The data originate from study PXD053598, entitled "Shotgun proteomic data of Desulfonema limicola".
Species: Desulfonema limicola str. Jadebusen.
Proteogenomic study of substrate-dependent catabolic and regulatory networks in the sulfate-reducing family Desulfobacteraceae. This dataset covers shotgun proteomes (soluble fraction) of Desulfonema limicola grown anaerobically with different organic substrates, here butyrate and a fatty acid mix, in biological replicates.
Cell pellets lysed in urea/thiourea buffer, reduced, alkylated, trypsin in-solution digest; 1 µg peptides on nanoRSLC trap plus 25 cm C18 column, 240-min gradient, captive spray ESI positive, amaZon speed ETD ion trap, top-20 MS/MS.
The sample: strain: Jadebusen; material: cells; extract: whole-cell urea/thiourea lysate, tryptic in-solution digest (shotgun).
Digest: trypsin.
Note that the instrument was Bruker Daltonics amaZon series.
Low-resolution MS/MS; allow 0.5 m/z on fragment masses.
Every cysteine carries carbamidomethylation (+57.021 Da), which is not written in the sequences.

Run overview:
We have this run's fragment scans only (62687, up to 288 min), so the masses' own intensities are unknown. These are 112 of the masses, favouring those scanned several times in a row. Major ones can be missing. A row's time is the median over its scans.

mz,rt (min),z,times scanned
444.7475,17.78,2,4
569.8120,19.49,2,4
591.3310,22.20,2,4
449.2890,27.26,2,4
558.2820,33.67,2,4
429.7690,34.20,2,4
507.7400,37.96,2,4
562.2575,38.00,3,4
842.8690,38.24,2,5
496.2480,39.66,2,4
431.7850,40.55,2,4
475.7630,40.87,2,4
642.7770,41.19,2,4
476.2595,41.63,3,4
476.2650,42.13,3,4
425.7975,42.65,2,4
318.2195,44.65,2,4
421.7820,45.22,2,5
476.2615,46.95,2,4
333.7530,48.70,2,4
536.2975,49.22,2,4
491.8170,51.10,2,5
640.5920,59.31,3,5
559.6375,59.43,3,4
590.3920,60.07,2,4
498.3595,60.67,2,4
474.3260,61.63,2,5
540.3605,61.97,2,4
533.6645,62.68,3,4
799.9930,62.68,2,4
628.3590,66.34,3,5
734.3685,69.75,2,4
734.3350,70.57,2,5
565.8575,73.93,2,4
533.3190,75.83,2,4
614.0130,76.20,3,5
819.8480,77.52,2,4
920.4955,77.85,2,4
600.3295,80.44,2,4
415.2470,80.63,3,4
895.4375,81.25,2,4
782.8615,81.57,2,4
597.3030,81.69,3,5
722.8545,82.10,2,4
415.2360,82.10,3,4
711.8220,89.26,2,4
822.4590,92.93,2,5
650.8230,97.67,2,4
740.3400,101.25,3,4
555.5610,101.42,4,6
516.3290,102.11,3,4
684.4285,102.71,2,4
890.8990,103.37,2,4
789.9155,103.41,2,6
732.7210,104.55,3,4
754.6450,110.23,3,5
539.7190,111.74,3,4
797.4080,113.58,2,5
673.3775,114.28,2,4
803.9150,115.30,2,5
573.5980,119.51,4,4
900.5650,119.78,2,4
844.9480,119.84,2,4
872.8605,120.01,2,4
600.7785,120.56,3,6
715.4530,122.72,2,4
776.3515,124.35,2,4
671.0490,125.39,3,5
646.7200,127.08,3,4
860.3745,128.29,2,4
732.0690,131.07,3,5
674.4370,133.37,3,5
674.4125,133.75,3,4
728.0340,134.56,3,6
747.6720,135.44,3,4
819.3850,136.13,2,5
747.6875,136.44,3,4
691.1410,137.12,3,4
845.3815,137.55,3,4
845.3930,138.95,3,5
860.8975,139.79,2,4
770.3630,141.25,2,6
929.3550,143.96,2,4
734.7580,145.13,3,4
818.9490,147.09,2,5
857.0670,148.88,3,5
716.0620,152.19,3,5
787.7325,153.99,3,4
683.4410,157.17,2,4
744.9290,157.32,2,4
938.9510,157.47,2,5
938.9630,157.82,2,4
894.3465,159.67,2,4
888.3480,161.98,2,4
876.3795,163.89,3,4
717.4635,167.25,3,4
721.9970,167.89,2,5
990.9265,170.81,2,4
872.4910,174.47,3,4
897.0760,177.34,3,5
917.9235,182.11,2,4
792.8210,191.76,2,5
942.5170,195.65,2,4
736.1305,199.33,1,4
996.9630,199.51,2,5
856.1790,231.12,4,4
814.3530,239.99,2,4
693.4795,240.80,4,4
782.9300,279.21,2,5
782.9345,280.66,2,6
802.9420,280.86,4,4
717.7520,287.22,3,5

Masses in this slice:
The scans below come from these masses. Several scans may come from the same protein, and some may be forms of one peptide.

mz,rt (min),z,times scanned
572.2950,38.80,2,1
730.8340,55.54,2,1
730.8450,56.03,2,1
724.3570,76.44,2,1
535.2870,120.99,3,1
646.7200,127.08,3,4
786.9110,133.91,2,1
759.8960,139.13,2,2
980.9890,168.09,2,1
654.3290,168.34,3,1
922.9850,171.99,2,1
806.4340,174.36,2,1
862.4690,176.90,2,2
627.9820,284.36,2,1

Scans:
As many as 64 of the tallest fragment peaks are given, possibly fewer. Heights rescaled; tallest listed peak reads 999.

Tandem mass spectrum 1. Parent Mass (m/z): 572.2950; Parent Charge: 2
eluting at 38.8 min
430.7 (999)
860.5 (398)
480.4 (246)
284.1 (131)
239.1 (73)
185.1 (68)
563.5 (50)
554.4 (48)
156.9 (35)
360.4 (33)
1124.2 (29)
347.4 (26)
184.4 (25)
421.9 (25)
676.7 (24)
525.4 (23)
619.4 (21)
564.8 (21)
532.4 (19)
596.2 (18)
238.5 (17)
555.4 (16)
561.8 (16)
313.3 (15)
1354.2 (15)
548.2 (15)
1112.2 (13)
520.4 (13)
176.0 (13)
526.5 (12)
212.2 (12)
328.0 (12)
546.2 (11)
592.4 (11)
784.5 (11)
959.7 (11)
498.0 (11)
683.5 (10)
Potential peptides: {"AIVPSGASTGQR": "almost certain"}
Source protein: Enolase (eno, A0A975BAD1)
Fragment assignments: 360.4 -> y3 | 619.4 -> y6 | 860.5 -> y9 | 430.7 -> y9(2+) | 480.4 -> y10(2+) | 185.1 -> b2 | 284.1 -> b3 | 525.4 -> b6 | 683.5 -> b8 | 784.5 -> b9 | 421.9 -> y9-H2O(2+) | 563.5 -> prec-H2O(2+)

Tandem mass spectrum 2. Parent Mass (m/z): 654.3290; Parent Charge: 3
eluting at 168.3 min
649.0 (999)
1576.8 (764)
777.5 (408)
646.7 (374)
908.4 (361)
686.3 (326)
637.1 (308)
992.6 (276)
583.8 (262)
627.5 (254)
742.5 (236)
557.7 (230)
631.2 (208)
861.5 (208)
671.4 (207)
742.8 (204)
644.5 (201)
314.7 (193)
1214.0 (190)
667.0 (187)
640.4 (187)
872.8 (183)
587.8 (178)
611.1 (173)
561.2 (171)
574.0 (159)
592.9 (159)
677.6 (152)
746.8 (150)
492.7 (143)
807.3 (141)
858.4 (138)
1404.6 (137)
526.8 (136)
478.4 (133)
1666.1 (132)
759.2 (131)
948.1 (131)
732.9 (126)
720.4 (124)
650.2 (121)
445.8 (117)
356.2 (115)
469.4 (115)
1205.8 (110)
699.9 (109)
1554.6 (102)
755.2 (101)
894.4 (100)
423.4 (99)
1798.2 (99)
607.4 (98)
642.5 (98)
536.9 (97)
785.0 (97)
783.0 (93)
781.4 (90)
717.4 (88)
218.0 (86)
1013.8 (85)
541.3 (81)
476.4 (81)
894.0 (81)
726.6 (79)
Potential peptides: {"LNQIGTLTETLDAIEMAK": "almost certain"}
Source protein: Enolase (eno, A0A975BAD1)
Fragment assignments: 218.0 -> y2 | 478.4 -> y4 | 777.5 -> y7 | 445.8 -> y8(2+) | 561.2 -> y10(2+) | 611.1 -> y11(2+) | 746.8 -> y14(2+) | 356.2 -> b3 | 469.4 -> b4 | 627.5 -> b6 | 592.9 -> b11(2+) | 686.3 -> b13(2+) | 742.5 -> b14(2+) | 807.3 -> b15(2+) | 872.8 -> b16(2+) | 908.4 -> b17(2+)

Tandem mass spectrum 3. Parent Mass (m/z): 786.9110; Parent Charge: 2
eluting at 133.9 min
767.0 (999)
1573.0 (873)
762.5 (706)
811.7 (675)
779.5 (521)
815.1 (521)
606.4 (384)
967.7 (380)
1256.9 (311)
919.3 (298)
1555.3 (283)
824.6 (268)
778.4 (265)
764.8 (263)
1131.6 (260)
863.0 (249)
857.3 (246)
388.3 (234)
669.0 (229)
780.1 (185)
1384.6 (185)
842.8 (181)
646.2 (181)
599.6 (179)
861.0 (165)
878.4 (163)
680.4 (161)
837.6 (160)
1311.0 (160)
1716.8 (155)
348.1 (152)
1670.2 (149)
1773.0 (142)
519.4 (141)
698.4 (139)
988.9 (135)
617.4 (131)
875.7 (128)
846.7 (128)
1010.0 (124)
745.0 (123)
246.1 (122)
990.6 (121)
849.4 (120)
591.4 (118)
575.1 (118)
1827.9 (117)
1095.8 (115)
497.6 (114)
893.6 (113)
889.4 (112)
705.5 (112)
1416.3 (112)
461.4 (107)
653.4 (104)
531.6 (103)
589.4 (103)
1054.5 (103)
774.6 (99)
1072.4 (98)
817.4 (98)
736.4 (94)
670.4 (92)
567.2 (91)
Potential peptides: {"SALGANAILGVSMAAAR": "almost certain"}
Source protein: Enolase (eno, A0A975BAD1)
Fragment assignments: 388.3 -> y4 | 519.4 -> y5 | 606.4 -> y6 | 705.5 -> y7 | 762.5 -> y8 | 875.7 -> y9 | 698.4 -> b8 | 811.7 -> b9 | 967.7 -> b11 | 1256.9 -> b14 | 589.4 -> y6-NH3 | 680.4 -> b8-H2O

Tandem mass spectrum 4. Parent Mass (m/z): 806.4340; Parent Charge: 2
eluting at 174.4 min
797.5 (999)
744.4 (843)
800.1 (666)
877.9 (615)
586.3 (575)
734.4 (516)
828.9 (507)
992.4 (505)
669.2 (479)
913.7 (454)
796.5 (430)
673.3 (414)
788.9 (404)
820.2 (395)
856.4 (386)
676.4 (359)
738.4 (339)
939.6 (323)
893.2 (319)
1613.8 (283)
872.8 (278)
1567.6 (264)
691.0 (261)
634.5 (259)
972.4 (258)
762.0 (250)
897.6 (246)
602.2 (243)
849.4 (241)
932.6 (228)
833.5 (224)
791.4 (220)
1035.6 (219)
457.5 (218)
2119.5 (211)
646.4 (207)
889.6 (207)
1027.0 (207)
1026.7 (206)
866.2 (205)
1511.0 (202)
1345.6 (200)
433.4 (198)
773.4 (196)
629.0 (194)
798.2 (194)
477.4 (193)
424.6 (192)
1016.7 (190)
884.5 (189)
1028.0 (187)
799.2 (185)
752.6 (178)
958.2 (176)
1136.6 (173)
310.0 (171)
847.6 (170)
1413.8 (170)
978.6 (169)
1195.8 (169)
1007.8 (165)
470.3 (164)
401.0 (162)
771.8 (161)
Potential peptides: {"DIGLALDVAASEFYK": "almost certain"}
Source protein: Enolase (eno, A0A975BAD1)
Fragment assignments: 310.0 -> y2 | 457.5 -> y3 | 586.3 -> y4 | 673.3 -> y5 | 744.4 -> y6 | 470.3 -> b5 | 939.6 -> b10 | 1026.7 -> b11 | 897.6 -> y8-NH3

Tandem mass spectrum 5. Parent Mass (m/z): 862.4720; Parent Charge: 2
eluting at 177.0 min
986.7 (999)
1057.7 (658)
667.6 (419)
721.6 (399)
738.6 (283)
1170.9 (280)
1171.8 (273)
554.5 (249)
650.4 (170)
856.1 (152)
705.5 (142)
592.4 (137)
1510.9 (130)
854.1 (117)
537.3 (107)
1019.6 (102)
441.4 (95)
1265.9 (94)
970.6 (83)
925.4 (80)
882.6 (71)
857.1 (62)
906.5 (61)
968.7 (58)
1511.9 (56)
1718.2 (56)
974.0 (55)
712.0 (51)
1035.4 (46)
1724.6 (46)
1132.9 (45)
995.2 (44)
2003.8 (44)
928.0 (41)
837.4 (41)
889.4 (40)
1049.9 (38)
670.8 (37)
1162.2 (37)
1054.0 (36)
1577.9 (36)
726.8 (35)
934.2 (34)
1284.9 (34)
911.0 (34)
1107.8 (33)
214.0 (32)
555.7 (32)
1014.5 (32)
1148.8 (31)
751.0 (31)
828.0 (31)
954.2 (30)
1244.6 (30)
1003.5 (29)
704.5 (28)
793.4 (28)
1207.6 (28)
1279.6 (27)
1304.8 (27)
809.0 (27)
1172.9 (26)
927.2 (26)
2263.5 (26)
Potential peptides: {"NVINIIAPAILGMDAAK": "almost certain"}
Source protein: Enolase (eno, A0A975BAD1)
Fragment assignments: 592.4 -> y6 | 705.5 -> y7 | 986.7 -> y10 | 1057.7 -> y11 | 1170.9 -> y12 | 1510.9 -> y15 | 441.4 -> b4 | 554.5 -> b5 | 667.6 -> b6 | 738.6 -> b7 | 1019.6 -> b10 | 1132.9 -> b11 | 1577.9 -> b16 | 968.7 -> y10-H2O | 1265.9 -> y13-H2O | 537.3 -> b5-NH3 | 650.4 -> b6-NH3 | 721.6 -> b7-NH3 | 555.7 -> b5+i | 1511.9 -> y15+i

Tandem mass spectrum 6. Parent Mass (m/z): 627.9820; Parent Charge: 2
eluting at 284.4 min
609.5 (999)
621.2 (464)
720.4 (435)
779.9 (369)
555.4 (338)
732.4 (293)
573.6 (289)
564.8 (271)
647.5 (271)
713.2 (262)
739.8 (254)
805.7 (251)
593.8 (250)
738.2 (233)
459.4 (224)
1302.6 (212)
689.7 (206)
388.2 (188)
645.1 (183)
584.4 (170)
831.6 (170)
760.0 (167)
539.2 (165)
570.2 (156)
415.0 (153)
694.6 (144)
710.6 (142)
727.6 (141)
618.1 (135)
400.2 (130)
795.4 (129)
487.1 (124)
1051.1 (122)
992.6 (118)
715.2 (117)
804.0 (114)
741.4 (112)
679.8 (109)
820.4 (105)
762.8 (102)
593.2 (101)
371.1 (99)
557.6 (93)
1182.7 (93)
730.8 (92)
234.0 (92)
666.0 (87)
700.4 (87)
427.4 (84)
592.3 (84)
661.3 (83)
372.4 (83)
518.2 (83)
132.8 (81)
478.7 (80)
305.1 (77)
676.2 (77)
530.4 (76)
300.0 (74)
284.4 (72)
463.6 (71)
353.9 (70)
Potential peptides: no confident match

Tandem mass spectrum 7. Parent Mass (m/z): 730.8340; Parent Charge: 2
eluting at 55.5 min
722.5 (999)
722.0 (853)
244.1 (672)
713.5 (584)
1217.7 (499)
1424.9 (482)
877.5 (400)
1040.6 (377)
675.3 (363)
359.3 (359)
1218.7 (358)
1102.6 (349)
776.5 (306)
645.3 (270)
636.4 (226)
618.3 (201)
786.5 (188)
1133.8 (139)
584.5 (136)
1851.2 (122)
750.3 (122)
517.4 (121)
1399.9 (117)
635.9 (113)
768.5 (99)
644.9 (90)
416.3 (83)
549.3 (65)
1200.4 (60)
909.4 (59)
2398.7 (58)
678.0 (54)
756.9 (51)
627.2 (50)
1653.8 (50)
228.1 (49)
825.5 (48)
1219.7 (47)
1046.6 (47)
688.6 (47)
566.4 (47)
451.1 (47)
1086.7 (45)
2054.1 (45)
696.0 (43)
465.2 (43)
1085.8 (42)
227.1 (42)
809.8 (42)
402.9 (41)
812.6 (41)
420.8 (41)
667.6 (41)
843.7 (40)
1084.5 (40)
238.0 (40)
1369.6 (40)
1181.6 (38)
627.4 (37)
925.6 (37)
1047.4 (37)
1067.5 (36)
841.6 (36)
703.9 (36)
Potential peptides: {"ATTFYTTGTTGDPK": "almost certain"}
Source protein: Long-chain fatty acid-CoA ligase (dnl_45980, A0A975BBJ9)
Fragment assignments: 244.1 -> y2 | 359.3 -> y3 | 416.3 -> y4 | 517.4 -> y5 | 618.3 -> y6 | 675.3 -> y7 | 776.5 -> y8 | 877.5 -> y9 | 1040.6 -> y10 | 644.9 -> y12(2+) | 584.5 -> b5 | 786.5 -> b7 | 843.7 -> b8 | 1102.6 -> b11 | 1217.7 -> b12 | 227.1 -> y2-NH3 | 635.9 -> y12-H2O(2+) | 566.4 -> b5-H2O | 667.6 -> b6-H2O | 768.5 -> b7-H2O | 825.5 -> b8-H2O | 1084.5 -> b11-H2O | 722.0 -> prec-H2O(2+) | 1218.7 -> b12+i

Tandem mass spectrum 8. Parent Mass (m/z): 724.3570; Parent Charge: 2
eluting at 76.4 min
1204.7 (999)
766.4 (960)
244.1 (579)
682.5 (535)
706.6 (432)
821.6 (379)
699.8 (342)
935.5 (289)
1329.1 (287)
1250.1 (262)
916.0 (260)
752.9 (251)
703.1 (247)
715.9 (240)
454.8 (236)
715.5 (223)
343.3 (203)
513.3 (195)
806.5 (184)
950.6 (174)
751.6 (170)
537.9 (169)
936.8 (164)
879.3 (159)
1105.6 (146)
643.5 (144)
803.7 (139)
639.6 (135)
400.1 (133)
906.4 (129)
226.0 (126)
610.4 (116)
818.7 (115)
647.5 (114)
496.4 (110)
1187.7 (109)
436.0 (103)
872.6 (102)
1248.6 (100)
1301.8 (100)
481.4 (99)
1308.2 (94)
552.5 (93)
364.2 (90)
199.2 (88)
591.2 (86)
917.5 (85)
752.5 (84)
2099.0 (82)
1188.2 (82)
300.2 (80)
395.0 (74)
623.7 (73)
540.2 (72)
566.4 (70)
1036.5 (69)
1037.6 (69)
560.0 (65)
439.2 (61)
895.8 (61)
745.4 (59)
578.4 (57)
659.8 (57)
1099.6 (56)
Potential peptides: {"AQVTIEYENGVPK": "almost certain"}
Source protein: S-adenosylmethionine synthase (metK2, A0A975BC01)
Fragment assignments: 244.1 -> y2 | 343.3 -> y3 | 643.5 -> y6 | 806.5 -> y7 | 935.5 -> y8 | 1248.6 -> y11 | 513.3 -> b5 | 1105.6 -> b10 | 1204.7 -> b11 | 1301.8 -> b12 | 395.0 -> y7-H2O(2+) | 566.4 -> y10-H2O(2+) | 496.4 -> y5-H2O or b5-NH3 | 917.5 -> b8-NH3 or y8-H2O | 715.5 -> prec-H2O(2+)

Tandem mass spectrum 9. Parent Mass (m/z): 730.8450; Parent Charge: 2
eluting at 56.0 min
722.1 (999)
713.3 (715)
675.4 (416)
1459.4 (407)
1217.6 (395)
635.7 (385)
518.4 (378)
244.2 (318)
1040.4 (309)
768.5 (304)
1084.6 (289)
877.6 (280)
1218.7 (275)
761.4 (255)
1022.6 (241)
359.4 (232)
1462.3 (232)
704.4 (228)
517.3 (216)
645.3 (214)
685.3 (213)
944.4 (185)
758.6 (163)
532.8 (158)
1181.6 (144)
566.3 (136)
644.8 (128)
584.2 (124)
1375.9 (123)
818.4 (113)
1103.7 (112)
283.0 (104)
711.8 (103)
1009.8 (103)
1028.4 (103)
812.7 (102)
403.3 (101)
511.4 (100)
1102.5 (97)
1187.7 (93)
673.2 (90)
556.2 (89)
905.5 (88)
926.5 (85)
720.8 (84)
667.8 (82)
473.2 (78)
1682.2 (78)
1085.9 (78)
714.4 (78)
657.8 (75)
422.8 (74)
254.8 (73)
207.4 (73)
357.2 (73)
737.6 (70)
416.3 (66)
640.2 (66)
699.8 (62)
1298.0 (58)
The same precursor as scan 7 and at about the same time. The peaks in common include that scan's y2, y3, y4, y5, y7, y9, y10 and y12(2+).
Potential peptides: {"ATTFYTTGTTGDPK": "almost certain"}
Source protein: Long-chain fatty acid-CoA ligase (dnl_45980, A0A975BBJ9)
Fragment assignments: 244.2 -> y2 | 359.4 -> y3 | 416.3 -> y4 | 517.3 -> y5 | 675.4 -> y7 | 877.6 -> y9 | 1040.4 -> y10 | 1187.7 -> y11 | 644.8 -> y12(2+) | 584.2 -> b5 | 685.3 -> b6 | 944.4 -> b9 | 1102.5 -> b11 | 1217.6 -> b12 | 1022.6 -> y10-H2O | 403.3 -> b4-H2O | 566.3 -> b5-H2O | 768.5 -> b7-H2O | 926.5 -> b9-H2O | 1084.6 -> b11-H2O | 556.2 -> a5 | 722.1 -> prec-H2O(2+) | 1218.7 -> b12+i

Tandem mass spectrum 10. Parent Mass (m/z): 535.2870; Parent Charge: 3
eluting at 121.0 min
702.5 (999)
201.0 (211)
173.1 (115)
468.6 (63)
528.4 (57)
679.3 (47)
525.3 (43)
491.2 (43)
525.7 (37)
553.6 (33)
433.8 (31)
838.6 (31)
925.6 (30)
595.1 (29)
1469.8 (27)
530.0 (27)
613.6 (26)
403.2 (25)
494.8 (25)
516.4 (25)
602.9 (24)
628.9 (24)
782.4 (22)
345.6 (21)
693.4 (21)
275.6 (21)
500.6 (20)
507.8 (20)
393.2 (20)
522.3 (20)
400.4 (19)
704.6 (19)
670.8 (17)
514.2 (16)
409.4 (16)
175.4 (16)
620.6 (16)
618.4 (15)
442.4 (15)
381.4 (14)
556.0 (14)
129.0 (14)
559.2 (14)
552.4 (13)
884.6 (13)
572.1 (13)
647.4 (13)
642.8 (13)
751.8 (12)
Potential peptides: {"AQVTIEYENGVPKR": "more likely than not"}
Source protein: S-adenosylmethionine synthase (metK2, A0A975BC01), if the peptide is right
Fragment assignments: 702.5 -> y12(2+) | 403.2 -> b7(2+) | 553.6 -> b10(2+) | 782.4 -> y7-NH3 | 201.0 -> y3(2+) or b4(2+)

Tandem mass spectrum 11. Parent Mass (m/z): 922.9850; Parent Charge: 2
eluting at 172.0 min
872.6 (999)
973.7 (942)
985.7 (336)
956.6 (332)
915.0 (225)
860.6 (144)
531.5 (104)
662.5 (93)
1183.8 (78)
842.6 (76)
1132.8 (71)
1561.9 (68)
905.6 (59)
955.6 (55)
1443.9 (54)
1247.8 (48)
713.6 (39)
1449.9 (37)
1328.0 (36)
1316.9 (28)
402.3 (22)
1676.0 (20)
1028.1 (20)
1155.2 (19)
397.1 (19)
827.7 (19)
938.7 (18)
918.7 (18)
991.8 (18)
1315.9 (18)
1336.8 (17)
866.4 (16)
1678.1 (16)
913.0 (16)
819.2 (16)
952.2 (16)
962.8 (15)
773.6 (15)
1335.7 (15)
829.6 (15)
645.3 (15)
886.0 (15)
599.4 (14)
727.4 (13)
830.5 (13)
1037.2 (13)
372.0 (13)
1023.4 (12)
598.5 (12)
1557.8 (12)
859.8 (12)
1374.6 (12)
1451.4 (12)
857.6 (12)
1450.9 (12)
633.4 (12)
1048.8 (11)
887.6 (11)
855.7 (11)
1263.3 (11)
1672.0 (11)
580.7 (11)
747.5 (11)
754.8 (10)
Potential peptides: {"AVIINSDFLPIMENIR": "almost certain"}
Source protein: Long-chain fatty acid-CoA ligase (dnl_45980, A0A975BBJ9)
Fragment assignments: 402.3 -> y3 | 531.5 -> y4 | 662.5 -> y5 | 872.6 -> y7 | 985.7 -> y8 | 1132.8 -> y9 | 1247.8 -> y10 | 1561.9 -> y13 | 713.6 -> b7 | 860.6 -> b8 | 973.7 -> b9 | 1183.8 -> b11 | 1443.9 -> b13 | 1316.9 -> y11-H2O | 842.6 -> b8-H2O | 955.6 -> b9-H2O | 956.6 -> b9-NH3

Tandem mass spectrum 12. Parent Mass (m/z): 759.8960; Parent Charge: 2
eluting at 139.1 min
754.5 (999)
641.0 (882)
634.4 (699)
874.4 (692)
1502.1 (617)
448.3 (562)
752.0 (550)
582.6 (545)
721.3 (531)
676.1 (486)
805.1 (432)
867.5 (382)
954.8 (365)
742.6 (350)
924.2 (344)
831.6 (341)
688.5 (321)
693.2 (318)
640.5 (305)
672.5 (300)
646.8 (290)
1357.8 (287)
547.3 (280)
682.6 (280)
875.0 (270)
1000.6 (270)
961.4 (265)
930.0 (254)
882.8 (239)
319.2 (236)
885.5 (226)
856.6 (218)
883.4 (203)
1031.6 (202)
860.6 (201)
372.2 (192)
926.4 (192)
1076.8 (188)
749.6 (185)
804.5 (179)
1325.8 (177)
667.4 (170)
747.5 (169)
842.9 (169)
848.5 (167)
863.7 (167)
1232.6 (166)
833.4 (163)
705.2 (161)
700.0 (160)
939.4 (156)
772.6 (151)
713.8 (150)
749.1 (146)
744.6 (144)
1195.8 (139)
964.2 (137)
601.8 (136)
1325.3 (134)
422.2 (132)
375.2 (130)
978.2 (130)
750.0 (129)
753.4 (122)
Potential peptides: {"VSLEETLLSVETAK": "highly likely"}
Source protein: Xylose isormerase domain-containing protein, TIM barrel (dnl_23170, A0A975B726)
Fragment assignments: 319.2 -> y3 | 448.3 -> y4 | 547.3 -> y5 | 634.4 -> y6 | 747.5 -> y7 | 860.6 -> y8 | 961.4 -> y9 | 772.6 -> b7 | 885.5 -> b8 | 867.5 -> b8-H2O

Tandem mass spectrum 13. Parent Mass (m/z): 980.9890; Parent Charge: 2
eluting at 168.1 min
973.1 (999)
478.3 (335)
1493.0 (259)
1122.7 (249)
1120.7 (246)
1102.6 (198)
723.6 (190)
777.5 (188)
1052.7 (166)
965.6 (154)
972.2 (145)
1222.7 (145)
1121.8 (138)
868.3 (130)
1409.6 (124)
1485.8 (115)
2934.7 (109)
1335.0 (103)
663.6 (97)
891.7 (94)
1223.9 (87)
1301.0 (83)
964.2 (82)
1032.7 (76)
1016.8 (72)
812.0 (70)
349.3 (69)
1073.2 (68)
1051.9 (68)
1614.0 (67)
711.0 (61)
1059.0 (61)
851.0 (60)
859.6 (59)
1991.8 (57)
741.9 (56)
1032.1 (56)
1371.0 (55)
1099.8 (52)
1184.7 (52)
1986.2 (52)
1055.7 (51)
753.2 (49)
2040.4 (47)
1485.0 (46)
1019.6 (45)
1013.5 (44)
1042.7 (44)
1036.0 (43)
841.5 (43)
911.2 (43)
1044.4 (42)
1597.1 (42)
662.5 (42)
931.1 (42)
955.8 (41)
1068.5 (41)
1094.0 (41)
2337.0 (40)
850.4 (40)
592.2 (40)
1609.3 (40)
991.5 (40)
Potential peptides: {"LNQIGTLTETLDAIEMAK": "almost certain"}
Source protein: Enolase (eno, A0A975BAD1)
Fragment assignments: 349.3 -> y3 | 478.3 -> y4 | 662.5 -> y6 | 777.5 -> y7 | 991.5 -> y9 | 1120.7 -> y10 | 1335.0 -> y12 | 1493.0 -> y14 | 841.5 -> b8 | 1184.7 -> b11 | 1371.0 -> b13 | 1102.6 -> y10-H2O | 723.6 -> b7-NH3 | 972.2 -> prec-H2O(2+) | 1121.8 -> y10+i

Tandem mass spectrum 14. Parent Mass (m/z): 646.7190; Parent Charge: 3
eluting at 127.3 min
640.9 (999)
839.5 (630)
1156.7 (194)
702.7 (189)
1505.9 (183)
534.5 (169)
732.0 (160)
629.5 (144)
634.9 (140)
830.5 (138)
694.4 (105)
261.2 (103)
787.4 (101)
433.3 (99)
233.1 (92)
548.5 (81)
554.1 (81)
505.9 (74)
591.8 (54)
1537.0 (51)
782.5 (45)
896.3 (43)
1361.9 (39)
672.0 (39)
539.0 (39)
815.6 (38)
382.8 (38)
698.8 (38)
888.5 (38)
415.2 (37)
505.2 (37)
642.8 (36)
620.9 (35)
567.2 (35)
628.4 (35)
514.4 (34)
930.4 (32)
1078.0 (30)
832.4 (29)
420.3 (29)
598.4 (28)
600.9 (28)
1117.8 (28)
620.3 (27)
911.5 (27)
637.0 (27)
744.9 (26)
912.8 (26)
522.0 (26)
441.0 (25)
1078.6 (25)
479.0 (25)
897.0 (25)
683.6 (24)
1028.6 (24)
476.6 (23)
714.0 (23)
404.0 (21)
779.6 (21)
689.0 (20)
Potential peptides: unknown

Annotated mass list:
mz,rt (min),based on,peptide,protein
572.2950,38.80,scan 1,AIVPSGASTGQR,eno
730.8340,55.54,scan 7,ATTFYTTGTTGDPK,Long-chain fatty acid-CoA ligase (A0A975BBJ9)
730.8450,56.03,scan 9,ATTFYTTGTTGDPK,Long-chain fatty acid-CoA ligase (A0A975BBJ9)
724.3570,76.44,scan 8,AQVTIEYENGVPK,metK2
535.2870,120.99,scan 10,AQVTIEYENGVPKR (uncertain),"metK2, if the peptide is right"
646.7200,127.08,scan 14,unknown,-
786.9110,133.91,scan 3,SALGANAILGVSMAAAR,eno
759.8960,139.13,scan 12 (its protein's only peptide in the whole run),VSLEETLLSVETAK,"Xylose isormerase domain-containing protein, TIM barrel (A0A975B726) (rests on one peptide)"
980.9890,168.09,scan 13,LNQIGTLTETLDAIEMAK,eno
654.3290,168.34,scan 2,LNQIGTLTETLDAIEMAK,eno
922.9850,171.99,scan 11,AVIINSDFLPIMENIR,Long-chain fatty acid-CoA ligase (A0A975BBJ9)
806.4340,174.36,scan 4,DIGLALDVAASEFYK,eno
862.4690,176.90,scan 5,NVINIIAPAILGMDAAK,eno
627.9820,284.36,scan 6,unknown,-

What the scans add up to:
- Scans 1, 2, 3, 4, 5 and 13: 5 peptides of Enolase (eno, A0A975BAD1). These scans cover residues 35-46, 70-86, 104-120, 236-250 and 338-355 of its 425 residues.
- Scans 7, 9 and 11: 2 peptides of Long-chain fatty acid-CoA ligase (dnl_45980, A0A975BBJ9). These scans cover residues 116-131 and 182-195 of its 547 residues.